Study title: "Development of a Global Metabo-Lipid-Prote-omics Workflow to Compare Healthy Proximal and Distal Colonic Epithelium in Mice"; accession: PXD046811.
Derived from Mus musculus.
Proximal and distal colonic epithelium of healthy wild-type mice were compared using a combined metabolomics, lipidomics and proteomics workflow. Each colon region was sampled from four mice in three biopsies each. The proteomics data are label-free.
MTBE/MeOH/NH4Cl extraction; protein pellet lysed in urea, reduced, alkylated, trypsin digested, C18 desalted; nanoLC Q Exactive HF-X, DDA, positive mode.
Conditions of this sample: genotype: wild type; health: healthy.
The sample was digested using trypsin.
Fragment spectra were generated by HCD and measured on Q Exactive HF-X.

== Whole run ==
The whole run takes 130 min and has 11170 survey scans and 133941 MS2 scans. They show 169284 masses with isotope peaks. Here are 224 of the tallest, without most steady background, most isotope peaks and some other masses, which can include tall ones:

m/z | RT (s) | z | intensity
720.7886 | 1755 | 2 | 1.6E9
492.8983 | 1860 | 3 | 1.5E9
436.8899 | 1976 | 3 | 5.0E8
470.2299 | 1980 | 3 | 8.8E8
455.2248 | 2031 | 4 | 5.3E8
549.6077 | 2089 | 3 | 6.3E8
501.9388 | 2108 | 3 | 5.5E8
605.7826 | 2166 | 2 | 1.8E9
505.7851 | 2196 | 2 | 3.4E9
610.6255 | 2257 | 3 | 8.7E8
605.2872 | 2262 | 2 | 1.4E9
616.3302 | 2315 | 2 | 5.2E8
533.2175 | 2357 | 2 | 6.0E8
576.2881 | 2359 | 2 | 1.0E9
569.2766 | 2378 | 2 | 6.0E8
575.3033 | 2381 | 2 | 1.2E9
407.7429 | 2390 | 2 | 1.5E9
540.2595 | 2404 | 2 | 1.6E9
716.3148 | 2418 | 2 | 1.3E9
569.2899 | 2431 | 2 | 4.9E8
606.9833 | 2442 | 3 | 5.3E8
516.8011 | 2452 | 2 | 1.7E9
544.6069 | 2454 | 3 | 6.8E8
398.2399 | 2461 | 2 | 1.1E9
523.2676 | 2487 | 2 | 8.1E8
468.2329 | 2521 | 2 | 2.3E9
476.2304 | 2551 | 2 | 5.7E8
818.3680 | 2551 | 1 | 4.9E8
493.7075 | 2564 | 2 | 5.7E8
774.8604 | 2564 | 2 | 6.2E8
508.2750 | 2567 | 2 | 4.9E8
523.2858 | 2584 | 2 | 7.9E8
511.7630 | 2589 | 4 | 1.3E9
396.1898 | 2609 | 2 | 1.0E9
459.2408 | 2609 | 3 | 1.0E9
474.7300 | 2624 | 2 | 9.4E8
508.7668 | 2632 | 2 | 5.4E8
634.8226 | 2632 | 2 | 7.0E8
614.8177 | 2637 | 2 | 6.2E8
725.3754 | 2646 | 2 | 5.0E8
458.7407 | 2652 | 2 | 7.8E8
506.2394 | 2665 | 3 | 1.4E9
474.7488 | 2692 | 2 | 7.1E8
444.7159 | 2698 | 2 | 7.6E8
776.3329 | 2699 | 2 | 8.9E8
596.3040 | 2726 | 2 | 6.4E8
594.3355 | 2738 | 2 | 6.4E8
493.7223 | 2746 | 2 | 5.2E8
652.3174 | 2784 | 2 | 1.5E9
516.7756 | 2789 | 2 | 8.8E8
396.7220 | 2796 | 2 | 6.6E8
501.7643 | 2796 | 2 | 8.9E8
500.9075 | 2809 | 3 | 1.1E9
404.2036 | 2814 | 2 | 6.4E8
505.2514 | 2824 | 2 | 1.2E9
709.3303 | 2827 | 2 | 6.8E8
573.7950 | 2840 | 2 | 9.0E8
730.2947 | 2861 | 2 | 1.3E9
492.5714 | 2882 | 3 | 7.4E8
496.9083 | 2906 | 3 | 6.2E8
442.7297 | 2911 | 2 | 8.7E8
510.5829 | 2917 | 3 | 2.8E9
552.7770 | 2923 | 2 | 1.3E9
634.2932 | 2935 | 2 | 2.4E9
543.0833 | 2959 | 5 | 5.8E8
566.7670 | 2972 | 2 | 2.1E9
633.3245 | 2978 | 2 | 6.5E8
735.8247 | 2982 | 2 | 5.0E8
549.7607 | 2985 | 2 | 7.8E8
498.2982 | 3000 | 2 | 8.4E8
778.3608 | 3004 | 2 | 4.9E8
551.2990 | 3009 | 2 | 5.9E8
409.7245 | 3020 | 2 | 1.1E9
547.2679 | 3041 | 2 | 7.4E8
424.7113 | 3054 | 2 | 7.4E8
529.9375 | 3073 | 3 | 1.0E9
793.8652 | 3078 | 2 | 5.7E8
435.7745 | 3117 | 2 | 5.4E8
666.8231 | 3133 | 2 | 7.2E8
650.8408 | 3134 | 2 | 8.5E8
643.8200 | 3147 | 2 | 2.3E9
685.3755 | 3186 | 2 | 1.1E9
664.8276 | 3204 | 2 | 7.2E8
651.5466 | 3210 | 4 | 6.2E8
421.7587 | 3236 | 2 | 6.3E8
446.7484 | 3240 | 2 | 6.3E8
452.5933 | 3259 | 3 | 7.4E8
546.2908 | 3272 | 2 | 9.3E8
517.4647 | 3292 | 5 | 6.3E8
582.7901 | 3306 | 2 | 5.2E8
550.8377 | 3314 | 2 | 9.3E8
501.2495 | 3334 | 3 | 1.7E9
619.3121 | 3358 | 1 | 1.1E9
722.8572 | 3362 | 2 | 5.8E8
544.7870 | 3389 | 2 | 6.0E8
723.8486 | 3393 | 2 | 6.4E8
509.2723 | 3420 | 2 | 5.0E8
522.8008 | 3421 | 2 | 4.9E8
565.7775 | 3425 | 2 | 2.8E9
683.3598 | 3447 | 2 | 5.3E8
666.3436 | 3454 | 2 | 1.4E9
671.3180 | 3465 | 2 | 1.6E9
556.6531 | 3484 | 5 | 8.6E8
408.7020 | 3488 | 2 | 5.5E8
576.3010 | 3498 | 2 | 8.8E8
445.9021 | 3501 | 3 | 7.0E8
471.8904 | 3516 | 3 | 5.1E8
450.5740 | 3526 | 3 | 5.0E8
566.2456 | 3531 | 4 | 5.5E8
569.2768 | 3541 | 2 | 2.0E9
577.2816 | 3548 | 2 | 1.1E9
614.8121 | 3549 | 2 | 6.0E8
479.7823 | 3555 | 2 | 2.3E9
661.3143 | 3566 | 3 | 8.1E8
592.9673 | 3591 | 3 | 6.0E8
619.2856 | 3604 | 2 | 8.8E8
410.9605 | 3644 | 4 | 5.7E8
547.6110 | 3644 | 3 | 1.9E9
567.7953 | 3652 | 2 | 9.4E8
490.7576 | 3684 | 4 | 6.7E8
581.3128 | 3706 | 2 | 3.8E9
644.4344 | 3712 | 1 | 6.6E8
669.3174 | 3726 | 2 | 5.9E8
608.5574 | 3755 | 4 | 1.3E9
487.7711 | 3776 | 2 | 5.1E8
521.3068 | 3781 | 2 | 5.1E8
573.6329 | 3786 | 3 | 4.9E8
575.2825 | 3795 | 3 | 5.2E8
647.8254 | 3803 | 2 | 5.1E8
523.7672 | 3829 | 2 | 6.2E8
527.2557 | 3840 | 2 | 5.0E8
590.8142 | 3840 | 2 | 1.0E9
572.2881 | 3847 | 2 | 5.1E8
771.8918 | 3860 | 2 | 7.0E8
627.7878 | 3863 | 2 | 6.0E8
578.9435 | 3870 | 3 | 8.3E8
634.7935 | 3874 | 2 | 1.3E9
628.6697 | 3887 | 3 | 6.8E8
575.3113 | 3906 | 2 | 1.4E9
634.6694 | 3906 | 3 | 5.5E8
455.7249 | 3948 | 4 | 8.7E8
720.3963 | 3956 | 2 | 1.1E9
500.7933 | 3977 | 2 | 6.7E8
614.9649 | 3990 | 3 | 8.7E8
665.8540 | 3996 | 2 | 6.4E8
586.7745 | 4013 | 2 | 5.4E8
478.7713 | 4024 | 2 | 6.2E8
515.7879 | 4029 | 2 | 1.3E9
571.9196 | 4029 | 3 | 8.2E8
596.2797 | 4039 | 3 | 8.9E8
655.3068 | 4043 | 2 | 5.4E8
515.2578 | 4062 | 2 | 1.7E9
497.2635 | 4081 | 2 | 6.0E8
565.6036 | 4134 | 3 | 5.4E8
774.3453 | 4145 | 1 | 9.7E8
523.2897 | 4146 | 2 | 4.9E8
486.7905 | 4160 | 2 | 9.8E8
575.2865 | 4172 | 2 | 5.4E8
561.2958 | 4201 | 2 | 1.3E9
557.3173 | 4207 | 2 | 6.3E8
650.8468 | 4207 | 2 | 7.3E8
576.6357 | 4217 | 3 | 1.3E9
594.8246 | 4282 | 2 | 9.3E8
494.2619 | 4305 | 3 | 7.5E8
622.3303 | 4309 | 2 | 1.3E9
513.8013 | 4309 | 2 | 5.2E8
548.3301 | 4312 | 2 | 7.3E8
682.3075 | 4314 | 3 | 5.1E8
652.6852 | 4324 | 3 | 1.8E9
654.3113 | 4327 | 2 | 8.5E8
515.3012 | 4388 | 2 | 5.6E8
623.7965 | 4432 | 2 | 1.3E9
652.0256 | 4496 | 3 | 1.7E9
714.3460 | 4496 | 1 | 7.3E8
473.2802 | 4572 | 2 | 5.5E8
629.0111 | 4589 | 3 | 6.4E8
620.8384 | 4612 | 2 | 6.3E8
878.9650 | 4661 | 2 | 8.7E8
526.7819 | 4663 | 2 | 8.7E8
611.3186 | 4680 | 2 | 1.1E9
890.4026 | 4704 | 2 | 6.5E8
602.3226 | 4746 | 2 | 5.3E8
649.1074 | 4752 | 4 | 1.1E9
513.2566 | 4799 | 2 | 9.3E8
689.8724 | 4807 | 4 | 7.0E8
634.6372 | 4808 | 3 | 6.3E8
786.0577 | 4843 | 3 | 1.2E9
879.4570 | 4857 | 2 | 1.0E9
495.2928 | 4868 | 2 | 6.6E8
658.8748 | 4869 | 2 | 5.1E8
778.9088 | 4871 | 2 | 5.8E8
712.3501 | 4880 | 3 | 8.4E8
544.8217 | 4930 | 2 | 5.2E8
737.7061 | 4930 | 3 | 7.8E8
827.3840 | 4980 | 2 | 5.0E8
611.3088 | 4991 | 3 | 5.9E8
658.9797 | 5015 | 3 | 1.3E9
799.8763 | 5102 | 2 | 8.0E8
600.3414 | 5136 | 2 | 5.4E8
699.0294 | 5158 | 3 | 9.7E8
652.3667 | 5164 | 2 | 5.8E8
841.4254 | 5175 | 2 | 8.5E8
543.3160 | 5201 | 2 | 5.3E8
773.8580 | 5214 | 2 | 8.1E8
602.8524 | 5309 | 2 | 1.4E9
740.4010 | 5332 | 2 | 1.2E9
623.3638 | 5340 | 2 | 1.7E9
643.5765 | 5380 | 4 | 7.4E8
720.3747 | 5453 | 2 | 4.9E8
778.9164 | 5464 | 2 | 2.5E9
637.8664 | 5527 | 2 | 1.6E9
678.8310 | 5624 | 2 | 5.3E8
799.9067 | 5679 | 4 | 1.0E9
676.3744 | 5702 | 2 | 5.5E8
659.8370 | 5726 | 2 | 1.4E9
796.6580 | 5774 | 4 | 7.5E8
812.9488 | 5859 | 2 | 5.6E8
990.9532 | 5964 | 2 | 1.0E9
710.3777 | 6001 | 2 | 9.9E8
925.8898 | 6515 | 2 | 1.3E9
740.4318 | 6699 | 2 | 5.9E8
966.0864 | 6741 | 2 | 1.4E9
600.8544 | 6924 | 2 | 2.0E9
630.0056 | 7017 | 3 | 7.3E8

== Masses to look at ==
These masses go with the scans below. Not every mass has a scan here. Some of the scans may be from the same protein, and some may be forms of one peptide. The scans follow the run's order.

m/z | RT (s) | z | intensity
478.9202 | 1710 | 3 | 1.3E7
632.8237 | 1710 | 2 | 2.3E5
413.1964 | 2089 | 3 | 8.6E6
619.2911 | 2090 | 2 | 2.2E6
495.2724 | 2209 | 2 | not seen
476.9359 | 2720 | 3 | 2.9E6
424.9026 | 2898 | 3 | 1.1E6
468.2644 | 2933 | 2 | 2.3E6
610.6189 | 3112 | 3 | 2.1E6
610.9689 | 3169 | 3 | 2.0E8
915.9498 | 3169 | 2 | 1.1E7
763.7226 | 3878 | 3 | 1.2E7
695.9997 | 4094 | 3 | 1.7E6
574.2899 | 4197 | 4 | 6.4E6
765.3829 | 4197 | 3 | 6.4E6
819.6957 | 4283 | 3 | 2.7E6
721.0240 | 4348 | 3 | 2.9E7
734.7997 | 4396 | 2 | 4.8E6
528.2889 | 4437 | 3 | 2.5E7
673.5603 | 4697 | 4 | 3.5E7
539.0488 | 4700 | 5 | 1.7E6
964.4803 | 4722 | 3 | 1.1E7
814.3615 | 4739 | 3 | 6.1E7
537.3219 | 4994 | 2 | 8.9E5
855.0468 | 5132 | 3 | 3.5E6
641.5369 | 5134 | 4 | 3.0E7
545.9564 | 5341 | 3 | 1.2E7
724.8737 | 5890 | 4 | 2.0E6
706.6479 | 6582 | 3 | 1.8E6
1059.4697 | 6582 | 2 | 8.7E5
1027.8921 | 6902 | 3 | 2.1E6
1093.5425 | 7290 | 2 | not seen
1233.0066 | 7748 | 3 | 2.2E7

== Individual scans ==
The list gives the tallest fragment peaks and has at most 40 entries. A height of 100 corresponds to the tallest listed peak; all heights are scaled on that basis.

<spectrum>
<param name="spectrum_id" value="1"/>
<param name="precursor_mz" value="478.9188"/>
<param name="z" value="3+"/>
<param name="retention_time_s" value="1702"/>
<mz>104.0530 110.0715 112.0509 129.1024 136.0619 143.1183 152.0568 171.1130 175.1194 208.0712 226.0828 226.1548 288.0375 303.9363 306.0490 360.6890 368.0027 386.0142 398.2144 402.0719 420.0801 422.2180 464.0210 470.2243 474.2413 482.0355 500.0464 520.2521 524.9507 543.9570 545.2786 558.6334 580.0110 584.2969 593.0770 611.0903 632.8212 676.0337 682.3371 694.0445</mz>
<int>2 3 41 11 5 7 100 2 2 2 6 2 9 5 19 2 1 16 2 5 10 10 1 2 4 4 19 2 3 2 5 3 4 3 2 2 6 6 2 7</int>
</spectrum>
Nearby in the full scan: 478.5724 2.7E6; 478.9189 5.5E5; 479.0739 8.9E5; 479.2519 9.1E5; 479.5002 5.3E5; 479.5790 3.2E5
Assignments: 175.1194: y1 +R; 474.2413: y6; 545.2786: y7 +A; 682.3371: y8 +H; 398.2144: y9²⁺ +I; 520.2521: y11²⁺ +ED; 584.2969: y12²⁺ +K; 632.8212: y13²⁺ +P; 422.2180: y13³⁺; 171.1130: b2 +AV; 143.1183: a2; 110.0715: Imm-H
Top hit: AVPKEDIHAGGGGAR
Probability: 90%
Source protein: Heterogeneous nuclear ribonucleoprotein A0 (Hnrnpa0, Q9CX86)

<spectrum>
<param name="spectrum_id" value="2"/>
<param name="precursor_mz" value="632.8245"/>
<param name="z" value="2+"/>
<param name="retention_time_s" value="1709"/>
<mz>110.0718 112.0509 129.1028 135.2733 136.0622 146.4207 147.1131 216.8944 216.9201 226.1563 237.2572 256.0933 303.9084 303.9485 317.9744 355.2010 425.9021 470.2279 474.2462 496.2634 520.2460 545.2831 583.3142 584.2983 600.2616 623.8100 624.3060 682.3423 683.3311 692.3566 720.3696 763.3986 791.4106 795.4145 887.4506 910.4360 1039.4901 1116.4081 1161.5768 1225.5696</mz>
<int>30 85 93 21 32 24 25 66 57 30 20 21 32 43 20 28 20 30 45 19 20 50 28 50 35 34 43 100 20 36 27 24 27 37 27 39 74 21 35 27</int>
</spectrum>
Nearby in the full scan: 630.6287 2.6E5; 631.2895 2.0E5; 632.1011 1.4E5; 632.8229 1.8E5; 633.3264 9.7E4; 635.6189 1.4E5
Relative to scan 1, the neutral mass is about 170.10 Da lighter. The two peak together, so the shorter may have broken off the longer in the ion source. The peaks in common include that scan's y6, y7, y8, y11²⁺ and y12²⁺.
Assignments: 474.2462: y6; 545.2831: y7 +A; 682.3423: y8 +H; 795.4145: y9 +I; 910.4360: y10 +D; 1039.4901: y11 +E; 520.2460: y11²⁺; 584.2983: y12²⁺ +K; 226.1563: b2 +PK; 355.2010: b3 +E; 470.2279: b4 +D; 583.3142: b5 +I; 720.3696: b6 +H; 791.4106: b7 +A; 887.4506: b9-H2O; 623.8100: prec-H2O²⁺; 624.3060: prec-NH3²⁺; 110.0718: Imm-H
Top hit: PKEDIHAGGGGAR
Probability: 99%
Source protein: Heterogeneous nuclear ribonucleoprotein A0 (Hnrnpa0, Q9CX86)

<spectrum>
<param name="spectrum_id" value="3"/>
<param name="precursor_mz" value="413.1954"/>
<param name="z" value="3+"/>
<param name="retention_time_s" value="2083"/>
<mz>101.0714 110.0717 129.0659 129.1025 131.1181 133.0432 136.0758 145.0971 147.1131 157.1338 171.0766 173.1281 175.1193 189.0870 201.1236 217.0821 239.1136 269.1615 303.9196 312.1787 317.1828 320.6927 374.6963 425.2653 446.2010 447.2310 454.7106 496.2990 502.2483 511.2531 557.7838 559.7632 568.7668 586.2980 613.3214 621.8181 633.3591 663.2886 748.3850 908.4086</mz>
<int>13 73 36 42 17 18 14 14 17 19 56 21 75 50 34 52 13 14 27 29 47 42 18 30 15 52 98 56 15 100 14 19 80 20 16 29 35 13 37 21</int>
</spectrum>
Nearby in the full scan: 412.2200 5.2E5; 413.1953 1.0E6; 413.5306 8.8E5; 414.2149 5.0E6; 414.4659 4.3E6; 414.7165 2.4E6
Assignments: 175.1193: y1 +R; 312.1787: y2 +H; 425.2653: y3 +L; 496.2990: y4 +A; 633.3591: y5 +H; 317.1828: y5²⁺; 748.3850: y6 +D; 374.6963: y6²⁺; 908.4086: y7 +C[Carbamidomethyl]; 454.7106: y7²⁺; 511.2531: y8²⁺ +L; 568.7668: y9²⁺ +D; 217.0821: b2 +TD; 446.2010: y7-NH3²⁺; 502.2483: y8-H2O²⁺; 559.7632: y9-H2O²⁺; 189.0870: a2; 110.0717: Imm-H; 133.0432: Imm-C(cam)
Top hit: TDLC[Carbamidomethyl]DHALHR
Probability: 99%
Source protein: Protein canopy homolog 2 (Cnpy2, Q9QXT0)

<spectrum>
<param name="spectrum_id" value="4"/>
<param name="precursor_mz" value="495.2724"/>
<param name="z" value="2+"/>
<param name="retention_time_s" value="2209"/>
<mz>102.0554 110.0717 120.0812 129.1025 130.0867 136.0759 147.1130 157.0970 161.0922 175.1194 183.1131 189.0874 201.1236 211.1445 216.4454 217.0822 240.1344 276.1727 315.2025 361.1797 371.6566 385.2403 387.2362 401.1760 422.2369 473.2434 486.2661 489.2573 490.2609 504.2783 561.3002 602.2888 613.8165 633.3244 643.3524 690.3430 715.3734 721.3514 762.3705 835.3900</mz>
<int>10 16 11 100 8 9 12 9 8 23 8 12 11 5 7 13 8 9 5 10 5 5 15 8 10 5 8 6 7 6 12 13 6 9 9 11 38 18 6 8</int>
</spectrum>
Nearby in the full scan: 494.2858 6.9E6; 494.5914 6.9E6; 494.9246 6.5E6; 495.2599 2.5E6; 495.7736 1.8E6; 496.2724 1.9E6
Assignments: 175.1194: y1 +R; 504.2783: y4 +LSE; 486.2661: b4; 643.3524: y5-NH3; 102.0554: Imm-E
Top hit: TIDRLSER
Probability: 75%
Close rivals: TDIRLSER, probability 15%
The peaks leave doubt about the order of one residue pair.
Source protein: a variant or close relative of Igh protein (Igh, Q58E61), if the peptide is right

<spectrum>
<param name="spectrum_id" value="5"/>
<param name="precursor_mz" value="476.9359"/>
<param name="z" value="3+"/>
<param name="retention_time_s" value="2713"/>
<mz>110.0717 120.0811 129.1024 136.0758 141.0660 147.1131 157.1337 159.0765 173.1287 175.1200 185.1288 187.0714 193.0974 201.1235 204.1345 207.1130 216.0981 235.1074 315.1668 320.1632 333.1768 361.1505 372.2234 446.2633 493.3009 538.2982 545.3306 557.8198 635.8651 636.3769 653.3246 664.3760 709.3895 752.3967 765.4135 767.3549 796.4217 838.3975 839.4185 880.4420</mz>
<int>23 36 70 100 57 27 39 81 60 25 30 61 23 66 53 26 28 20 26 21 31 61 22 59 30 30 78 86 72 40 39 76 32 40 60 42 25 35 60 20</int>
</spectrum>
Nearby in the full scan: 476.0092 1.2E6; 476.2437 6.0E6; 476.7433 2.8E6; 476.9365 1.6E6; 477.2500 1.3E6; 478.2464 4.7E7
Assignments: 175.1200: y1 +R; 493.3009: y8²⁺; 557.8198: y9²⁺ +E; 635.8651: y11²⁺ +GV; 664.3760: y12²⁺ +G; 159.0765: b2 +TG; 216.0981: b3 +G; 315.1668: b4 +V; 141.0660: b2-H2O; 839.4185: b9-NH3
Top hit: TGGVEAVKNELRR
Probability: 99%
Source protein: Actin nucleation-promoting factor WASL (Wasl, Q91YD9)
Apparently also in the isolation window: ADGYVLEGK/2 at m/z 476.24, with 147.1131: y1; 187.0714: b2; 204.1345: y2; 333.1768: y3; 446.2633: y4; 545.3306: y5; 765.4135: y7; 880.4420: y8

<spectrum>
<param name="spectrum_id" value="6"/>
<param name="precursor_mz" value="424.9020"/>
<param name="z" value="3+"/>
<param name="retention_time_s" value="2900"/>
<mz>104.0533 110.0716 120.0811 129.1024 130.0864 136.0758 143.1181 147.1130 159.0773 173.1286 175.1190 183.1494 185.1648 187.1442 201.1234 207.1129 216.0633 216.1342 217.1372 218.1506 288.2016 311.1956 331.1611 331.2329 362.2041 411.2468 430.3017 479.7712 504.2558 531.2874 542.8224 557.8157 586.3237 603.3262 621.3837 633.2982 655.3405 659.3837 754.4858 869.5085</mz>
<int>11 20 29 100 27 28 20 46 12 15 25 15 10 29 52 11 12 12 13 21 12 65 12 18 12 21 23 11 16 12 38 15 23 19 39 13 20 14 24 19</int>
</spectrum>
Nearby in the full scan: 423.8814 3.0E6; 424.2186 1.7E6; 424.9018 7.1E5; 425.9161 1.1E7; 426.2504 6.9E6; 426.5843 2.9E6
Compared with scan 5, the neutral mass is about 156.10 Da lighter. Shared peaks include that scan's b2 and y1. Moved by the same mass, divided by the ion's charge: that scan's y9²⁺ to 479.7712 (y8²⁺ here), y11²⁺ to 557.8157 (y10²⁺ here), y12²⁺ to 586.3237 (y11²⁺ here).
Assignments: 175.1190: y1 +R; 288.2016: y2 +L; 531.2874: y4 +NE; 659.3837: y5 +K; 479.7712: y8²⁺ +EAV; 557.8157: y10²⁺ +GV; 586.3237: y11²⁺ +G; 159.0773: b2 +TG
Top hit: TGGVEAVKNELR
Probability: 90%
Source protein: Actin nucleation-promoting factor WASL (Wasl, Q91YD9)

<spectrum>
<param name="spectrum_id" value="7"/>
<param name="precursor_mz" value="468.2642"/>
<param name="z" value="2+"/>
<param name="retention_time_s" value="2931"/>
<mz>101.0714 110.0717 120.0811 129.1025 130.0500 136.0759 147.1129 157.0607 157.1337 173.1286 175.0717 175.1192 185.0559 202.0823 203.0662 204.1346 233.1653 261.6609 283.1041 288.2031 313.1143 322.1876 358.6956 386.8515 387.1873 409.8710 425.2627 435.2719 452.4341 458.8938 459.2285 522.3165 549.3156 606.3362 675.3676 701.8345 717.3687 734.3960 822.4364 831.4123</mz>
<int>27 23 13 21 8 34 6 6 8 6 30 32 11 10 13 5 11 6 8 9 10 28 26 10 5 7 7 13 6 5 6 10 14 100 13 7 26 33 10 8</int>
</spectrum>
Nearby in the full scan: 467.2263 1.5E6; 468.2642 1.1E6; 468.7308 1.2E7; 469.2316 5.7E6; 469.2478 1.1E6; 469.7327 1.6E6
Assignments: 147.1129: y1 +K; 204.1346: y2 +G; 675.3676: y6; 822.4364: y7 +F; 129.1025: y1-H2O; 233.1653: a2; 120.0811: Imm-F
Top hit: IFDIKDGK
Probability: 90%
Source protein: Actin nucleation-promoting factor WASL (Wasl, Q91YD9)
Apparently also in the isolation window: DSQGNLFR/2 at m/z 468.73, with 175.1192: y1; 203.0662: b2; 322.1876: y2; 435.2719: y3; 549.3156: y4; 606.3362: y5; 734.3960: y6

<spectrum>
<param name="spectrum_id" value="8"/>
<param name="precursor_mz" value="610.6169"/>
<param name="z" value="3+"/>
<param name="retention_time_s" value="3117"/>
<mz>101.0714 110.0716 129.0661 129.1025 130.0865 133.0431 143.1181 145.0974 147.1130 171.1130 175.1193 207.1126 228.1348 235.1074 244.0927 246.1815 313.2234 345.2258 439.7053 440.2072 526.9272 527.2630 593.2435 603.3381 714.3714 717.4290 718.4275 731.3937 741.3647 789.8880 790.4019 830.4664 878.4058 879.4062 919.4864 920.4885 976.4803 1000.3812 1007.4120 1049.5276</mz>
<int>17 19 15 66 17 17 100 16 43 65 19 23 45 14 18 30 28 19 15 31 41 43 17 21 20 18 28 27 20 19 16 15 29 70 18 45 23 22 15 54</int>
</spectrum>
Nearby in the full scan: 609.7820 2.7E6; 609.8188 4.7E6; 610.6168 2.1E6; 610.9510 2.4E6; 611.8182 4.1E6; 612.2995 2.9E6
Assignments: 147.1130: y1 +K; 246.1815: y2 +V; 603.3381: y5 +ELD; 731.3937: y6 +Q; 830.4664: y7 +V; 1000.3812: b9; 129.1025: y1-H2O; 130.0865: y1-NH3; 714.3714: y6-NH3; 133.0431: a1; 101.0714: Imm-Q; 110.0716: Imm-H
Top hit: C[Carbamidomethyl]SVQHDSN[Deamidated]AVQELDVK
Probability: 75%
Close rivals: C[Carbamidomethyl]SVQ[Deamidated]HDSNAVQELDVK, probability 5%
These differ only in where the modification sits.
Source protein: Igh protein (Igh, Q58E61), if the peptide is right

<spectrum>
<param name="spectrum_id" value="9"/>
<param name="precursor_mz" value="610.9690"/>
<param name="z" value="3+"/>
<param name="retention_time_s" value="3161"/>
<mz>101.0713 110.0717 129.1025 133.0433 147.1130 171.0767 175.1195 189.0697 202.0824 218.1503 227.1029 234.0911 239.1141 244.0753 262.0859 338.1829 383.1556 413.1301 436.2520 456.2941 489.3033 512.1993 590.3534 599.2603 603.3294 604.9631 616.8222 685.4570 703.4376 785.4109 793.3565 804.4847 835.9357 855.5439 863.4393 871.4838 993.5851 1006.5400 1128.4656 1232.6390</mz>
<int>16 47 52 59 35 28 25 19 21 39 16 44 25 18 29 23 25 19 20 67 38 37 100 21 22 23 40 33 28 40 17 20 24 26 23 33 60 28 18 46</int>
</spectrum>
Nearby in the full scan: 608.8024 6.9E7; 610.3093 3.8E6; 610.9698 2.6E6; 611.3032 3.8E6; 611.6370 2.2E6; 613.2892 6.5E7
Assignments: 147.1130: y1 +K; 218.1503: y2 +A; 489.3033: y5 +GTI; 590.3534: y6 +T; 703.4376: y7 +L; 804.4847: y8 +T; 1006.5400: y10 +SD; 1232.6390: y12 +PE; 616.8222: y12²⁺; 785.4109: y15²⁺ +VTH; 835.9357: y16²⁺ +T; 262.0859: b2 +C[Carbamidomethyl]T; 599.2603: b5 +VTH; 1128.4656: b10; 129.1025: y1-H2O; 244.0753: b2-H2O; 133.0433: a1; 234.0911: a2; 604.9631: prec-H2O³⁺; 227.1029: internal PE; 239.1141: internal TH; 338.1829: internal VTH; 110.0717: Imm-H
Top hit: C[Carbamidomethyl]TVTHPESDTLTGTIAK
Probability: 99%
Source protein: Igh protein (Igh, Q58E61)

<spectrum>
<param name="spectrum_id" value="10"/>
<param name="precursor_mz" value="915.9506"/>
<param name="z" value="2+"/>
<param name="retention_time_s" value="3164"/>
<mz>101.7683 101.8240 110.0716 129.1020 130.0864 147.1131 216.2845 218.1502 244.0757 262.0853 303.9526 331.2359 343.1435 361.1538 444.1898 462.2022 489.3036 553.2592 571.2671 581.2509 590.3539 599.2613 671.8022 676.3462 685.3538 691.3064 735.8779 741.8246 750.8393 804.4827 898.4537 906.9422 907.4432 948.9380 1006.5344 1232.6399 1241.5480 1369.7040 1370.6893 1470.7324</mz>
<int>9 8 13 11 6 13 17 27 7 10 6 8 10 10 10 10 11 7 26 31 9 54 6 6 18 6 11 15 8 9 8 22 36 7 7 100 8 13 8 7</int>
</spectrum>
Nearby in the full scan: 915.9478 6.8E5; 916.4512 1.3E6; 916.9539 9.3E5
Same neutral mass as scan 9, at another charge and at about the same time. The peaks in common include that scan's b5, y1, y2, y5, y6, y8, y10 and y12.
Assignments: 147.1131: y1 +K; 218.1502: y2 +A; 331.2359: y3 +I; 489.3036: y5 +GT; 590.3539: y6 +T; 804.4827: y8 +TL; 1006.5344: y10 +SD; 1232.6399: y12 +PE; 1369.7040: y13 +H; 685.3538: y13²⁺; 1470.7324: y14 +T; 735.8779: y14²⁺; 262.0853: b2 +C[Carbamidomethyl]T; 361.1538: b3 +V; 462.2022: b4 +T; 599.2613: b5 +H; 1241.5480: b11; 671.8022: b12²⁺ +T; 750.8393: b14²⁺ +GT; 129.1020: y1-H2O; 130.0864: y1-NH3; 676.3462: y13-H2O²⁺; 244.0757: b2-H2O; 343.1435: b3-H2O; 444.1898: b4-H2O; 581.2509: b5-H2O; 691.3064: b13-H2O²⁺; 741.8246: b14-H2O²⁺; 571.2671: a5; 906.9422: prec-H2O²⁺; 907.4432: prec-NH3²⁺; 110.0716: Imm-H
Top hit: C[Carbamidomethyl]TVTHPESDTLTGTIAK
Probability: 99%
Source protein: Igh protein (Igh, Q58E61)

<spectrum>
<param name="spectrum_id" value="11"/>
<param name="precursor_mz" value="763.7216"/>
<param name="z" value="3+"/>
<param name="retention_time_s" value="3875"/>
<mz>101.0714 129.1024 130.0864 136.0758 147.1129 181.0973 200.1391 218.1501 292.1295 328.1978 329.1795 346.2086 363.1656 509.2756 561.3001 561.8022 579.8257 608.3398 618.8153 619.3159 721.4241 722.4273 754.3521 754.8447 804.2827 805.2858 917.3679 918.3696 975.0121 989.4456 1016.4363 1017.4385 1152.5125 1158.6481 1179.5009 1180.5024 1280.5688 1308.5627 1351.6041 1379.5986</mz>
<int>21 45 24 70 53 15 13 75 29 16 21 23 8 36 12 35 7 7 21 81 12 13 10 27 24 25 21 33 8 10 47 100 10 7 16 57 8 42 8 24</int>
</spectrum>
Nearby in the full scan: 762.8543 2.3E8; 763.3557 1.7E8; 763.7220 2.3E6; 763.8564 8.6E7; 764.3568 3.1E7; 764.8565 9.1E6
Assignments: 147.1129: y1 +K; 1158.6481: y11; 579.8257: y11²⁺; 975.0121: y18²⁺; 129.1024: y1-H2O; 130.0864: y1-NH3; 101.0714: Imm-Q
Top hit: NPEGAVFTWEPSTGKDAVQKK
Probability: 60%
Source protein: Igh protein (Igh, Q58E61), if the peptide is right

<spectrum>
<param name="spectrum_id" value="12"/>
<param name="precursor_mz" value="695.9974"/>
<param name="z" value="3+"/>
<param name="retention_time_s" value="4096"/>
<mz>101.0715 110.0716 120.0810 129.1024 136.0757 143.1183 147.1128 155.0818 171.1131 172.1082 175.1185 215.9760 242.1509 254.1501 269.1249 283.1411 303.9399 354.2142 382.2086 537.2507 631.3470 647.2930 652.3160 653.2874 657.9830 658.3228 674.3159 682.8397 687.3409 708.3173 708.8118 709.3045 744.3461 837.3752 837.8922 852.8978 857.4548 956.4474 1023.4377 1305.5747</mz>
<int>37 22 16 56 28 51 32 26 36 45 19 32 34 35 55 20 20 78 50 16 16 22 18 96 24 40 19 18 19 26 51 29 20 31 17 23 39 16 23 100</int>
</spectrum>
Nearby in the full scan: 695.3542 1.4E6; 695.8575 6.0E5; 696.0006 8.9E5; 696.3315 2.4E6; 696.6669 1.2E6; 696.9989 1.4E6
Assignments: nothing assigned
Top hit: not identified

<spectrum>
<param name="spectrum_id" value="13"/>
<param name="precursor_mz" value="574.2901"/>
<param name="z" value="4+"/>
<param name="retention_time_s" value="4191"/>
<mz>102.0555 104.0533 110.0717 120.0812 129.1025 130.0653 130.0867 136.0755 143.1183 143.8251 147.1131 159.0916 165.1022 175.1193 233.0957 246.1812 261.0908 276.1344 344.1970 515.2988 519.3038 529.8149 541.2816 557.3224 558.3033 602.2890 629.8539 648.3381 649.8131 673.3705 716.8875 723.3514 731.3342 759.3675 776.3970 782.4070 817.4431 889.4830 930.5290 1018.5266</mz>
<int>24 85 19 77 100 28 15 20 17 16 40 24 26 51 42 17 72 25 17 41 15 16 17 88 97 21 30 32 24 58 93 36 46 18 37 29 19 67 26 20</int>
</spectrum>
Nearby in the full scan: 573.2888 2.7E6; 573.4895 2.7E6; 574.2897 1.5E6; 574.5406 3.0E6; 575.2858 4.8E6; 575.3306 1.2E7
Assignments: 147.1131: y1 +K; 246.1812: y2 +V; 817.4431: y7; 930.5290: y8 +L; 529.8149: y9²⁺ +K; 629.8539: y11²⁺ +AE; 673.3705: y12²⁺ +S; 716.8875: y13²⁺ +S; 782.4070: y14²⁺ +M; 602.2890: b5; 731.3342: b6 +E; 129.1025: y1-H2O; 130.0867: y1-NH3; 102.0555: Imm-E; 104.0533: Imm-M; 159.0916: Imm-W
Top hit: AKESWEMSSAEKLEQSNIVK
Probability: 99%
Source protein: Peptidyl-prolyl cis-trans isomerase FKBP4 (Fkbp4, P30416)
Apparently also in the isolation window: MELQEMQLK/2 at m/z 575.29, with 261.0908: b2; 648.3381: y5; 776.3970: y6; 889.4830: y7; 1018.5266: y8

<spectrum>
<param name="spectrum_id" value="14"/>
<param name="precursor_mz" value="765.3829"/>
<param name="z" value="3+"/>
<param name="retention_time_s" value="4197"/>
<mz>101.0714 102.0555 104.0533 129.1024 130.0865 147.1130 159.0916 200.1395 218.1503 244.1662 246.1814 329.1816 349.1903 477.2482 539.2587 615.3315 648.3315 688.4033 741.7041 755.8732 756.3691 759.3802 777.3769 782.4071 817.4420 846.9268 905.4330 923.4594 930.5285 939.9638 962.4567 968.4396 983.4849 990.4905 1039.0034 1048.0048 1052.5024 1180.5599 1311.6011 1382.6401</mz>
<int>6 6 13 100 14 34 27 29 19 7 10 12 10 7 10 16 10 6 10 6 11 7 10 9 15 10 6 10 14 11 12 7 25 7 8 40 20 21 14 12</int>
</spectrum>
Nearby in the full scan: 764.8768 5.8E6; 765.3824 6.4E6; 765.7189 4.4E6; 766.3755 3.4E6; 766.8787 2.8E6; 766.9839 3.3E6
Same neutral mass as scan 13, in a different charge state and at about the same time. The peaks in common include that scan's y1, y2, y7, y8 and y14²⁺.
Assignments: 147.1130: y1 +K; 246.1814: y2 +V; 688.4033: y6; 817.4420: y7 +E; 930.5285: y8 +L; 782.4071: y14²⁺; 846.9268: y15²⁺ +E; 939.9638: y16²⁺ +W; 983.4849: y17²⁺ +S; 1048.0048: y18²⁺ +E; 741.7041: y19³⁺ +K; 200.1395: b2 +AK; 329.1816: b3 +E; 968.4396: b17²⁺; 129.1024: y1-H2O; 130.0865: y1-NH3; 1039.0034: y18-H2O²⁺; 759.3802: prec-H2O³⁺; 101.0714: Imm-Q; 102.0555: Imm-E; 104.0533: Imm-M; 159.0916: Imm-W
Top hit: AKESWEMSSAEKLEQSNIVK
Probability: 99%
Source protein: Peptidyl-prolyl cis-trans isomerase FKBP4 (Fkbp4, P30416)

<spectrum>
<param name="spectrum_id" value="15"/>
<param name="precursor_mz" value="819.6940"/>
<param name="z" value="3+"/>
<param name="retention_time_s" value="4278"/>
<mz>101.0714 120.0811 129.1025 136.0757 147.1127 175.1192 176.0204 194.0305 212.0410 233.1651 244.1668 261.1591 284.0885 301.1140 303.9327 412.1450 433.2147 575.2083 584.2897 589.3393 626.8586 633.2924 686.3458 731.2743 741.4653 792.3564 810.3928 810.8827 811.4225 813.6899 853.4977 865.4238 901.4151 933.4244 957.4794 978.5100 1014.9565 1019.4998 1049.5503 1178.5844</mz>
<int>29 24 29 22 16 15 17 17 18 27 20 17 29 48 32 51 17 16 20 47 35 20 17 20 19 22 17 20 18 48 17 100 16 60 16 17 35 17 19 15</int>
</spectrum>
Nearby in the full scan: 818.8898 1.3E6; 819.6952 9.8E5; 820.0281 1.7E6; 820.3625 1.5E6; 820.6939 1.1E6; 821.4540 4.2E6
Assignments: 147.1127: y1 +K; 865.4238: y7; 433.2147: y7²⁺; 978.5100: y8 +L; 1049.5503: y9 +A; 1178.5844: y10 +E; 933.4244: y16²⁺; 1014.9565: y17²⁺ +Y; 301.1140: b3 +QGD; 129.1025: y1-H2O; 284.0885: b3-NH3; 412.1450: b4-NH3; 575.2083: b5-NH3; 731.2743: b13-H2O²⁺; 101.0714: a1; 813.6899: prec-H2O³⁺; 120.0811: Imm-F; 136.0757: Imm-Y
Top hit: QGDQYSC[Carbamidomethyl]M[Oxidation]VGHEALPMNFTQK
Probability: 90%
Source protein: Igh protein (Igh, Q58E61)

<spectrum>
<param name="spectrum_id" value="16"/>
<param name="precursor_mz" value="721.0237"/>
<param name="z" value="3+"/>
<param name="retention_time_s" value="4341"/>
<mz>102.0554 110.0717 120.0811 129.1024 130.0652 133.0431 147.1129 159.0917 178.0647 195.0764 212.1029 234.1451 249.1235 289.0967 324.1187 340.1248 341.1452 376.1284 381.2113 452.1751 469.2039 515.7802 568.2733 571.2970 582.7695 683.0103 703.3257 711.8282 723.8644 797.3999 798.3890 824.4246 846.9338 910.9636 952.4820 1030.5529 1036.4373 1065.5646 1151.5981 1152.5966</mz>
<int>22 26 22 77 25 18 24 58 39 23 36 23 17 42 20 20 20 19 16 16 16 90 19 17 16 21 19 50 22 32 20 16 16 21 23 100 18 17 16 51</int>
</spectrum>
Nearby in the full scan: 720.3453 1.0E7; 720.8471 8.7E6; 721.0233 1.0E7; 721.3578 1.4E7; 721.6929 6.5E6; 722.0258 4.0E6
Assignments: 147.1129: y1 +K; 1030.5529: y10; 515.7802: y10²⁺; 723.8644: y13²⁺ +TWE; 797.3999: y14²⁺ +F; 846.9338: y15²⁺ +V; 910.9636: y17²⁺ +GA; 683.0103: y19³⁺ +PE; 212.1029: b2 +NP; 341.1452: b3 +E; 469.2039: b5 +GA; 568.2733: b6 +V; 129.1024: y1-H2O; 571.2970: y11-H2O²⁺; 195.0764: b2-NH3; 324.1187: b3-NH3; 452.1751: b5-NH3; 249.1235: internal FT; 102.0554: Imm-E; 120.0811: Imm-F; 159.0917: Imm-W
Top hit: NPEGAVFTWEPSTGKDAVQK
Probability: 90%
Source protein: Igh protein (Igh, Q58E61)

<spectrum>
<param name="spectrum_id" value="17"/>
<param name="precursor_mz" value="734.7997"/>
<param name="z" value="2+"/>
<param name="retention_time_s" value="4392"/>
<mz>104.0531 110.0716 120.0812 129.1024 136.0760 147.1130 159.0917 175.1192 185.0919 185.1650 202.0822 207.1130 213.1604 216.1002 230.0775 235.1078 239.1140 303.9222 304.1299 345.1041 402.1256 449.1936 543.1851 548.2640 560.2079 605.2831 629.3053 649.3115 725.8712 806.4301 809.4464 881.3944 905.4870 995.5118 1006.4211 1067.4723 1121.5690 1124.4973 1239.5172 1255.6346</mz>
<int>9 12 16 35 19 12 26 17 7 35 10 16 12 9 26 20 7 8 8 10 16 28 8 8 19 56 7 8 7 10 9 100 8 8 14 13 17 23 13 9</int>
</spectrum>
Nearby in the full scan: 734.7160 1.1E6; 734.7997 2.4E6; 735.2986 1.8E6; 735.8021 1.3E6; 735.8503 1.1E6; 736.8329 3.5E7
Assignments: 175.1192: y1 +R; 449.1936: y3 +C[Carbamidomethyl]N; 548.2640: y4 +V; 605.2831: y5 +G; 881.3944: y7 +FE; 1067.4723: y8 +W; 1124.4973: y9 +G; 1239.5172: y10 +D; 230.0775: b2 +ND; 345.1041: b3 +D; 402.1256: b4 +G; 202.0822: a2; 120.0812: Imm-F; 159.0917: Imm-W
Top hit: NDDGWFEGVC[Carbamidomethyl]NR
Probability: 99%
Source protein: Abl interactor 1 (Abi1, Q8CBW3)

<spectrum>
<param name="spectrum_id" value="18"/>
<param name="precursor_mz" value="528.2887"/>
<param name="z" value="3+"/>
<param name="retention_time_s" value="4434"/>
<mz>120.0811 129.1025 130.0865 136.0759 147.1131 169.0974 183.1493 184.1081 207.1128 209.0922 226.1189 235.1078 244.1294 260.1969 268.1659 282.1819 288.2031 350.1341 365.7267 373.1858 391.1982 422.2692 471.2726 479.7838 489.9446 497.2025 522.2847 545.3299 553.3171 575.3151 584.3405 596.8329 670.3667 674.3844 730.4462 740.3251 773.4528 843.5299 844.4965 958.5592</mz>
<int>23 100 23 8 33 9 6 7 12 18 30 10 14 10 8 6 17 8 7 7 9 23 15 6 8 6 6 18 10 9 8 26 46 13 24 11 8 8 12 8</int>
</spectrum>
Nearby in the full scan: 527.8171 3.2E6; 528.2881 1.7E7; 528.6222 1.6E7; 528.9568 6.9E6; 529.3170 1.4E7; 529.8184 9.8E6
Assignments: 147.1131: y1 +K; 260.1969: y2 +I; 545.3299: y5 +GEV; 730.4462: y7 +GK; 365.7267: y7²⁺; 843.5299: y8 +L; 422.2692: y8²⁺; 958.5592: y9 +D; 479.7838: y9²⁺; 553.3171: y10²⁺ +F; 596.8329: y11²⁺ +S; 670.3667: y12²⁺ +F; 489.9446: y13³⁺ +K; 244.1294: b2 +DK; 391.1982: b3 +F; 740.3251: b6 +SFD; 129.1025: y1-H2O; 130.0865: y1-NH3; 226.1189: b2-H2O; 373.1858: b3-H2O; 522.2847: prec-H2O³⁺; 207.1128: internal FS-CO; 235.1078: internal FS; 350.1341: internal SFD; 497.2025: internal FSFD; 120.0811: Imm-F
Top hit: DKFSFDLGKGEVIK
Probability: 99%
Source protein: Peptidyl-prolyl cis-trans isomerase FKBP4 (Fkbp4, P30416)

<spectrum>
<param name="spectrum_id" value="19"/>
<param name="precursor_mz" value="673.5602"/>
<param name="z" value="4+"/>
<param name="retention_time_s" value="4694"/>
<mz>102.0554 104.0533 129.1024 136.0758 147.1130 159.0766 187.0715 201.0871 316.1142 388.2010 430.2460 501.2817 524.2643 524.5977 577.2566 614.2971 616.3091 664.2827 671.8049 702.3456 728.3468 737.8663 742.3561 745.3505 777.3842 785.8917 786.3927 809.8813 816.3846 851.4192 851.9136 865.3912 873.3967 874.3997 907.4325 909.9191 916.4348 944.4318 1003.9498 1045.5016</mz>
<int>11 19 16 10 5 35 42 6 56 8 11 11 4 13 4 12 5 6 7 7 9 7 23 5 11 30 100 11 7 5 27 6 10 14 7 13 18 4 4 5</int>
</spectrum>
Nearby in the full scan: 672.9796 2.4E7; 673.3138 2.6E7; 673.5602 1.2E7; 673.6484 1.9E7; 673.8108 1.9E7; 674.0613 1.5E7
Assignments: 671.8049: y12²⁺; 728.3468: y13²⁺ +L; 809.8813: y14²⁺ +Y; 874.3997: y15²⁺ +E; 909.9191: y16²⁺ +A; 1003.9498: y18²⁺ +GM; 388.2010: b4; 614.2971: b6 +PE; 742.3561: b8 +AG; 873.3967: b9 +M; 944.4318: b10 +A; 865.3912: y15-H2O²⁺; 916.4348: a10; 102.0554: Imm-E; 104.0533: Imm-M; 136.0758: Imm-Y
Top hit: KMGAPEAGMAEYLFDKHTLGHGDES
Probability: 90%
Source protein: Ferritin heavy chain (Fth1, P09528)
Apparently also in the isolation window: DAEMPATEKDLAEDAPWK/3 at m/z 672.98, with 147.1130: y1; 187.0715: b2; 316.1142: b3; 430.2460: y3; 501.2817: y4; 616.3091: y5; 745.3505: y6; 816.3846: y7

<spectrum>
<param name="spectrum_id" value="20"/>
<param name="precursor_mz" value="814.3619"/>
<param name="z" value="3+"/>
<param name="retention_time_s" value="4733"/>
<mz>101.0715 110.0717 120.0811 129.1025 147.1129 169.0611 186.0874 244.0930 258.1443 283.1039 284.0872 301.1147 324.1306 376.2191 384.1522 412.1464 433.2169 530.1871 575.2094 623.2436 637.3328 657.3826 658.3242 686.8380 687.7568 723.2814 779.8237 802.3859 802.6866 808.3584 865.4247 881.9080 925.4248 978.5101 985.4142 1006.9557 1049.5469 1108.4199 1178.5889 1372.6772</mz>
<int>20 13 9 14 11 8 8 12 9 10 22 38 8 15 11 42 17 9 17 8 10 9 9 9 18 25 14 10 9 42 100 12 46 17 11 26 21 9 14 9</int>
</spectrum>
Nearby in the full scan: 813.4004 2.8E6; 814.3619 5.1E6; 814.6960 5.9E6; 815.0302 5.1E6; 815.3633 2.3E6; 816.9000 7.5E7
Compared with scan 15, the neutral mass is about 16.00 Da lighter. Shared peaks include that scan's b3, y1, y7, y7²⁺, y8, y9 and y10. Shifted by that mass, divided by the ion's charge: that scan's y16²⁺ to 925.4248, y17²⁺ to 1006.9557.
Assignments: 147.1129: y1 +K; 376.2191: y3 +TQ; 637.3328: y5 +NF; 865.4247: y7 +PM; 433.2169: y7²⁺; 978.5101: y8 +L; 1049.5469: y9 +A; 1178.5889: y10 +E; 658.3242: y11²⁺ +H; 1372.6772: y12 +G; 686.8380: y12²⁺; 881.9080: y15²⁺ +C[Carbamidomethyl]MV; 925.4248: y16²⁺ +S; 1006.9557: y17²⁺ +Y; 186.0874: b2 +QG; 301.1147: b3 +D; 129.1025: y1-H2O; 258.1443: y2-NH3; 169.0611: b2-NH3; 283.1039: b3-H2O; 284.0872: b3-NH3; 412.1464: b4-NH3; 575.2094: b5-NH3; 1108.4199: b10-H2O; 623.2436: b11-H2O²⁺; 723.2814: b13-H2O²⁺; 779.8237: b14-H2O²⁺; 101.0715: a1; 808.3584: prec-H2O³⁺; 244.0930: internal DQ; 324.1306: internal GHE; 110.0717: Imm-H; 120.0811: Imm-F
Top hit: QGDQYSC[Carbamidomethyl]MVGHEALPMNFTQK
Probability: 99%
Source protein: Igh protein (Igh, Q58E61)

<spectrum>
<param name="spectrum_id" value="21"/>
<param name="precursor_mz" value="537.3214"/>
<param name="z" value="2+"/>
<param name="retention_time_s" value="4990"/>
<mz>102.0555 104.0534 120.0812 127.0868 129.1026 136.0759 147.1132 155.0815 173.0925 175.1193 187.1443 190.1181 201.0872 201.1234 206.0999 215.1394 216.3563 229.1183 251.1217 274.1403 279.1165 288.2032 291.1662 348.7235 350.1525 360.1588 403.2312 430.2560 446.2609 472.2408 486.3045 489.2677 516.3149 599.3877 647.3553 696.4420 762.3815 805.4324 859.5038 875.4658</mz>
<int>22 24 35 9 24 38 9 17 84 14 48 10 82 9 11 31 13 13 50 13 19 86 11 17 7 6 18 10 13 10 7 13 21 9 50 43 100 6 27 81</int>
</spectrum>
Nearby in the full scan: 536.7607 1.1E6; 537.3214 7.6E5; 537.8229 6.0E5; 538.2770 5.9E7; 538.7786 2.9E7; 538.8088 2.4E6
Assignments: 175.1193: y1 +R; 486.3045: y4 +TLP; 599.3877: y5 +L; 696.4420: y6 +P; 348.7235: y6²⁺; 859.5038: y7 +Y; 430.2560: y7²⁺; 215.1394: b2 +TI; 187.1443: a2; 136.0759: Imm-Y
Top hit: TIYPLTLPR
Probability: 99%
Source protein: Igh protein (Igh, Q58E61)

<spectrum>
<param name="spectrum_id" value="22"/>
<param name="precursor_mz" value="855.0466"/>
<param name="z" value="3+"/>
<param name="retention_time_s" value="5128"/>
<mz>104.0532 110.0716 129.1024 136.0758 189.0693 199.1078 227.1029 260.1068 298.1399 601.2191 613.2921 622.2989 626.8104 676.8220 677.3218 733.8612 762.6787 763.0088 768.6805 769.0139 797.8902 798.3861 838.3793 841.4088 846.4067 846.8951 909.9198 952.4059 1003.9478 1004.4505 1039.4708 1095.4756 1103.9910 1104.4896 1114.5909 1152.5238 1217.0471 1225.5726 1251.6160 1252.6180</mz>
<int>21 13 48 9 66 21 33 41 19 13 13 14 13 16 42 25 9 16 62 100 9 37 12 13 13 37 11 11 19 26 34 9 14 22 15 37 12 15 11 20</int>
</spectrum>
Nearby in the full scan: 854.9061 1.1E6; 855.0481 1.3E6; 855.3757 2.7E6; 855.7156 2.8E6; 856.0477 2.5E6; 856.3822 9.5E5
Compared with scan 19, the neutral mass is about 128.09 Da lighter. Shared peaks include scan 19's y16²⁺ and y18²⁺. Shifted by that mass: scan 19's b4 to 260.1068 (b3 here).
Assignments: 601.2191: y6; 952.4059: y9 +HTL; 909.9198: y16²⁺; 1003.9478: y18²⁺ +GM; 1039.4708: y19²⁺ +A; 1103.9910: y20²⁺ +E; 1152.5238: y21²⁺ +P; 768.6805: y21³⁺; 189.0693: b2 +MG; 260.1068: b3 +A; 1095.4756: y20-NH3²⁺; 298.1399: internal APE; 104.0532: Imm-M; 110.0716: Imm-H; 136.0758: Imm-Y; 769.0139: y21³⁺ M+1; 1004.4505: y18²⁺ M+1; 1104.4896: y20²⁺ M+1
Top hit: MGAPEAGMAEYLFDKHTLGHGDES
Probability: 90%
Source protein: Ferritin heavy chain (Fth1, P09528)

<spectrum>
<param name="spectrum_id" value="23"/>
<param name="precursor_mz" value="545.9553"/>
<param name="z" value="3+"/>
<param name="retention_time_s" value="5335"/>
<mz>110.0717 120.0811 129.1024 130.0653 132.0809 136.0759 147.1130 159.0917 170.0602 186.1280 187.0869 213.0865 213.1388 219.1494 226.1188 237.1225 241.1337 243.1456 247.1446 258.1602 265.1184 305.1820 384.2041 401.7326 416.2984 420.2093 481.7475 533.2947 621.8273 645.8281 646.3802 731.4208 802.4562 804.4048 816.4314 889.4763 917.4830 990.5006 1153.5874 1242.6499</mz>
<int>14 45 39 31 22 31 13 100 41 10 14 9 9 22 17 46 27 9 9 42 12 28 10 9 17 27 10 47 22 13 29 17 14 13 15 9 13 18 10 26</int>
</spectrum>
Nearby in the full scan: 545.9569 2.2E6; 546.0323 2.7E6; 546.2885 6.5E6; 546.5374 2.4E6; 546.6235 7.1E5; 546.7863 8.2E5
Assignments: 147.1130: y1 +K; 305.1820: y3 +GT; 420.2093: y4 +D; 533.2947: y5 +L; 646.3802: y6 +L; 889.4763: y8 +GW; 1153.5874: y10 +YT; 645.8281: y11²⁺ +H; 247.1446: b2 +VF; 804.4048: b7; 129.1024: y1-H2O; 219.1494: a2; 237.1225: internal YT-CO; 265.1184: internal YT; 384.2041: internal FVH; 110.0717: Imm-H; 120.0811: Imm-F; 136.0759: Imm-Y; 159.0917: Imm-W
Top hit: VFVHYTGWLLDGTK
Probability: 99%
Source protein: Peptidyl-prolyl cis-trans isomerase FKBP4 (Fkbp4, P30416)

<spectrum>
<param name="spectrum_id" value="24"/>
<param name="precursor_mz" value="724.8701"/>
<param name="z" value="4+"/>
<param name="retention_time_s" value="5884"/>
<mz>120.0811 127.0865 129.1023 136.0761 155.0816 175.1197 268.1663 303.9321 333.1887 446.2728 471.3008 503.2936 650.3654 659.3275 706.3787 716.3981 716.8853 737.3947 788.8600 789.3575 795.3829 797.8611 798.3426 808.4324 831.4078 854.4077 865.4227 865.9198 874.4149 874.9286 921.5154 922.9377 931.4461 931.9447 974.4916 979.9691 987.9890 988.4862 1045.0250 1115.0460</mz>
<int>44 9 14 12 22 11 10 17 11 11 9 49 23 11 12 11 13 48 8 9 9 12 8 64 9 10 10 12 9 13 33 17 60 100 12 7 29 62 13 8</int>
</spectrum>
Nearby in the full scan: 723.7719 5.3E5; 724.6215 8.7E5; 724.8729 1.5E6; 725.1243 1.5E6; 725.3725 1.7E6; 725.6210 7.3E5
Assignments: 175.1197: y1 +R; 333.1887: y3 +SA; 446.2728: y4 +L; 503.2936: y5 +G; 650.3654: y6 +F; 737.3947: y7 +S; 808.4324: y8 +A; 921.5154: y9 +L; 155.0816: b2 +GP; 268.1663: b3 +L; 795.3829: b15²⁺; 874.4149: b17²⁺ +AS; 931.9447: b18²⁺ +N[Deamidated]; 988.4862: b19²⁺ +I; 659.3275: b19³⁺; 1045.0250: b20²⁺ +L; 874.9286: y17-H2O²⁺; 865.4227: b17-H2O²⁺; 865.9198: b17-NH3²⁺; 922.9377: b18-H2O²⁺; 979.9691: b19-NH3²⁺; 1115.0460: b22-H2O²⁺; 127.0865: a2; 120.0811: Imm-F
Top hit: GPLPLSSQHRGDTDQASN[Deamidated]ILASFGLSAR
Probability: 50%
Close rivals: GPLPLSSQHRGDTDQ[Deamidated]ASNILASFGLSAR, probability 5%; GPLPLSSQ[Deamidated]HRGDTDQASNILASFGLSAR, probability 5%
These differ only in where the modification sits.
Source protein: Matrin-3 (Matr3, Q8K310), if the peptide is right

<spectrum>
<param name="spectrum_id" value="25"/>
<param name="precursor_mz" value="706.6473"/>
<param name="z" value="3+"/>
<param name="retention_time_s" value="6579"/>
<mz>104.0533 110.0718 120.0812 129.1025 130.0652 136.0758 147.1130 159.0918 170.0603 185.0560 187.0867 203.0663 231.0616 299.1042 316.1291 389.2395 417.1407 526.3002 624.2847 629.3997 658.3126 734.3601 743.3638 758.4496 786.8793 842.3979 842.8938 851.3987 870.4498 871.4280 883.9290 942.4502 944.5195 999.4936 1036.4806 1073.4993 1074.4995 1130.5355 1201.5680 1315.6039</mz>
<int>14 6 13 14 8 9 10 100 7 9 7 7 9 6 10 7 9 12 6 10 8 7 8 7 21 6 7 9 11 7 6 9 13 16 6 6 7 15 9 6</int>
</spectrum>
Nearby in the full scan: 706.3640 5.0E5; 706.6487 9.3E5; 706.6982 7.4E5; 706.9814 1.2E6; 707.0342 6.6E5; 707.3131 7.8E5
Assignments: 147.1130: y1 +K; 389.2395: y3 +LE; 526.3002: y4 +H; 870.4498: y7 +C[Carbamidomethyl]AL; 999.4936: y8 +E; 1130.5355: y9 +M; 1201.5680: y10 +A; 1315.6039: y11 +N; 658.3126: y11²⁺; 743.3638: y13²⁺ +GL; 786.8793: y14²⁺ +S; 851.3987: y15²⁺ +E; 231.0616: b2 +DD; 417.1407: b3 +W; 129.1025: y1-H2O; 734.3601: y13-H2O²⁺; 842.3979: y15-H2O²⁺; 842.8938: y15-NH3²⁺; 203.0663: a2; 316.1291: internal WE; 104.0533: Imm-M; 110.0718: Imm-H; 159.0918: Imm-W
Top hit: DDWESGLNAMEC[Carbamidomethyl]ALHLEK
Probability: 99%
Source protein: Ferritin heavy chain (Fth1, P09528)

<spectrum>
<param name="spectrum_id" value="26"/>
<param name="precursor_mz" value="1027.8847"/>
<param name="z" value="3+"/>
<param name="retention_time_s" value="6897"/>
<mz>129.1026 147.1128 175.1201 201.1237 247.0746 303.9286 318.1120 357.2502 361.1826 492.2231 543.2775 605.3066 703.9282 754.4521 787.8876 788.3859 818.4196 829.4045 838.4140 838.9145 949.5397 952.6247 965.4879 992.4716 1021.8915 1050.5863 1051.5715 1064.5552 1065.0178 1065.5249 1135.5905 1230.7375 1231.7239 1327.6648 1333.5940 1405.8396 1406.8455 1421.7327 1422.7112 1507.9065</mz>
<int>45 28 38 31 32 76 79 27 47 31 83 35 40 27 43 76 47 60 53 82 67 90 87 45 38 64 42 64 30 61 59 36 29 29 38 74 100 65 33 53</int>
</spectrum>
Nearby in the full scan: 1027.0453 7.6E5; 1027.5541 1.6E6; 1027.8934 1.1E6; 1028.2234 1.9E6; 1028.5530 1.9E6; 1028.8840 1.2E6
Assignments: 147.1128: y1 +K; 952.6247: y8; 1406.8455: y12; 703.9282: y12²⁺; 754.4521: y13²⁺ +T; 829.4045: b7; 992.4716: b8 +Y; 1333.5940: b11 +PED; 787.8876: b13²⁺ +KI; 838.4140: b14²⁺ +T; 1065.5249: b18²⁺; 129.1026: y1-H2O; 201.1237: a2; 1021.8915: prec-H2O³⁺; 788.3859: b13²⁺ M+1; 838.9145: b14²⁺ M+1
Top hit: DLDELSRYPEDKITPEN[Deamidated]LPQILLQLK
Probability: 75%
Close rivals: DLDELSRYPEDKITPENLPQILLQLK picked at isotope +1, probability 5%
The extra dalton could be deamidation or an isotope peak.
Source protein: Matrin-3 (Matr3, Q8K310), if the peptide is right

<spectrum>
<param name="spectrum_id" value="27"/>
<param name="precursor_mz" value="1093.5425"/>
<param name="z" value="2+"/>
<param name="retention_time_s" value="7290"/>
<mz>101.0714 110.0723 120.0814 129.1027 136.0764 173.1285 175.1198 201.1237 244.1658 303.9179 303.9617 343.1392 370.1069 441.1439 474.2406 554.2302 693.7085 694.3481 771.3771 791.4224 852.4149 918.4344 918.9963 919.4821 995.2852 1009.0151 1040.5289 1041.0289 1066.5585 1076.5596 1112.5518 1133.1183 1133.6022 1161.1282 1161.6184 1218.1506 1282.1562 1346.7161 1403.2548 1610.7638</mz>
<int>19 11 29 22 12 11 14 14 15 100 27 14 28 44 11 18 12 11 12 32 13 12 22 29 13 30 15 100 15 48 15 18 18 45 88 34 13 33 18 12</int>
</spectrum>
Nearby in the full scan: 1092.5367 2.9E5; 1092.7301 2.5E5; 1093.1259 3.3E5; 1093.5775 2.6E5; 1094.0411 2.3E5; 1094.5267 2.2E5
Assignments: nothing assigned
Top hit: none found

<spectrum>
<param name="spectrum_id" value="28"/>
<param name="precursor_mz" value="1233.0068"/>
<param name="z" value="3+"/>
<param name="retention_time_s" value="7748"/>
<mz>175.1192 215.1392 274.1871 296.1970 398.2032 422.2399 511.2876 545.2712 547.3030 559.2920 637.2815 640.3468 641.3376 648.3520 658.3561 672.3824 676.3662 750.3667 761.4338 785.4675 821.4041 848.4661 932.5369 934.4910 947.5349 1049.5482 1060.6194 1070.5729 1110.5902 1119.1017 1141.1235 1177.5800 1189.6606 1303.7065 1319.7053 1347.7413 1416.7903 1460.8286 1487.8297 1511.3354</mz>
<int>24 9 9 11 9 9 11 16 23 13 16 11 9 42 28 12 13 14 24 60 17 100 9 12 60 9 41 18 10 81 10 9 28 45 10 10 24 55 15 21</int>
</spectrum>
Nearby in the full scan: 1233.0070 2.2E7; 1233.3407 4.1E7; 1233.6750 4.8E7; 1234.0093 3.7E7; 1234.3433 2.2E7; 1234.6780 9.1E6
Assignments: 175.1192: y1 +R; 274.1871: y2 +V; 547.3030: y4 +C[Carbamidomethyl]L; 648.3520: y5 +T; 761.4338: y6 +L; 848.4661: y7 +S; 947.5349: y8 +V; 1060.6194: y9 +L; 1189.6606: y10 +E; 1303.7065: y11 +N; 1416.7903: y12 +L; 1487.8297: y13 +A; 1070.5729: y19²⁺; 1119.1017: y20²⁺ +P; 1511.3354: y27²⁺; 215.1392: b2 +IT; 676.3662: b6; 1347.7413: b12; 1460.8286: b13 +L; 1141.1235: b21²⁺; 1110.5902: y20-NH3²⁺; 296.1970: b3-H2O; 511.2876: b5-H2O; 658.3561: b6-H2O; 422.2399: internal PPQV; 637.2815: internal PPPSEE; 672.3824: internal PPQVHL
Top hit: ITVNTFPPQVHLLPPPSEELALNELVSLTC[Carbamidomethyl]LVR
Probability: 99%
Source protein: Igh protein (Igh, Q58E61)

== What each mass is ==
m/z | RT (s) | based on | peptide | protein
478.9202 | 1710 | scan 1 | AVPKEDIHAGGGGAR | Hnrnpa0
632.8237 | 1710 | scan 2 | PKEDIHAGGGGAR | Hnrnpa0
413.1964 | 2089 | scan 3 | TDLC[Carbamidomethyl]DHALHR | Cnpy2
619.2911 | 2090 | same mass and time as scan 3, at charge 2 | TDLC[Carbamidomethyl]DHALHR | Cnpy2
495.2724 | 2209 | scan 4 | TIDRLSER (uncertain) | a variant or close relative of Igh, if the peptide is right
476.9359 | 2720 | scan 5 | TGGVEAVKNELRR | Wasl
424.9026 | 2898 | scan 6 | TGGVEAVKNELR | Wasl
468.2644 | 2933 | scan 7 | IFDIKDGK | Wasl
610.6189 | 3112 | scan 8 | C[Carbamidomethyl]SVQHDSN[Deamidated]AVQELDVK (uncertain) | Igh, if the peptide is right
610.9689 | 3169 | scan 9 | C[Carbamidomethyl]TVTHPESDTLTGTIAK | Igh
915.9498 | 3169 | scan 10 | C[Carbamidomethyl]TVTHPESDTLTGTIAK | Igh
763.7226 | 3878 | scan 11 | NPEGAVFTWEPSTGKDAVQKK (uncertain) | Igh, if the peptide is right
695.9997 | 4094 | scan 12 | unknown | -
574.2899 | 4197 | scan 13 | AKESWEMSSAEKLEQSNIVK | Fkbp4
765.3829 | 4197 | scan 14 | AKESWEMSSAEKLEQSNIVK | Fkbp4
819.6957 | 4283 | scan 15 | QGDQYSC[Carbamidomethyl]M[Oxidation]VGHEALPMNFTQK | Igh
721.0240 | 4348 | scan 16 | NPEGAVFTWEPSTGKDAVQK | Igh
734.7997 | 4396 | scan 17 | NDDGWFEGVC[Carbamidomethyl]NR | Abi1
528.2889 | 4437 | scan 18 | DKFSFDLGKGEVIK | Fkbp4
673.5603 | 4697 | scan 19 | KMGAPEAGMAEYLFDKHTLGHGDES | Fth1
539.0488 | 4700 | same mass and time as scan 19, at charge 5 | KMGAPEAGMAEYLFDKHTLGHGDES | Fth1
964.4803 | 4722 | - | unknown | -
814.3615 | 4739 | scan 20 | QGDQYSC[Carbamidomethyl]MVGHEALPMNFTQK | Igh
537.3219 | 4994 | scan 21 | TIYPLTLPR | Igh
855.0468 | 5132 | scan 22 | MGAPEAGMAEYLFDKHTLGHGDES | Fth1
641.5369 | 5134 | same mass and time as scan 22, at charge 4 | MGAPEAGMAEYLFDKHTLGHGDES | Fth1
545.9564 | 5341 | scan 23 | VFVHYTGWLLDGTK | Fkbp4
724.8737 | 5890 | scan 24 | GPLPLSSQHRGDTDQASN[Deamidated]ILASFGLSAR (uncertain) | Matr3, if the peptide is right
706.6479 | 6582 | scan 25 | DDWESGLNAMEC[Carbamidomethyl]ALHLEK | Fth1
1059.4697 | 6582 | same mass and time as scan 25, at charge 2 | DDWESGLNAMEC[Carbamidomethyl]ALHLEK | Fth1
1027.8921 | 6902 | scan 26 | DLDELSRYPEDKITPEN[Deamidated]LPQILLQLK (uncertain) | Matr3, if the peptide is right
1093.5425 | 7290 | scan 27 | unknown | -
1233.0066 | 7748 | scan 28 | ITVNTFPPQVHLLPPPSEELALNELVSLTC[Carbamidomethyl]LVR | Igh

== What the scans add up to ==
- Scans 1 and 2: 2 peptides of Heterogeneous nuclear ribonucleoprotein A0 (Hnrnpa0, Q9CX86). These scans cover residues 173-187 of its 305 residues.
- Scans 5, 6 and 7: 3 peptides of Actin nucleation-promoting factor WASL (Wasl, Q91YD9). These scans cover residues 77-84 and 259-271 of its 501 residues.
- Scans 9, 10, 15, 16, 20, 21 and 28: 5 peptides of Igh protein (Igh, Q58E61). These scans cover residues 148-156, 286-305, 336-385 and 439-459 of its 485 residues. Scans 4, 8 and 11 may belong here too.
- Scans 13, 14, 18 and 23: 3 peptides of Peptidyl-prolyl cis-trans isomerase FKBP4 (Fkbp4, P30416). These scans cover residues 53-66, 75-88 and 255-274 of its 458 residues.
- Scans 19, 22 and 25: 3 peptides of Ferritin heavy chain (Fth1, P09528). These scans cover residues 92-109 and 158-182 of its 182 residues.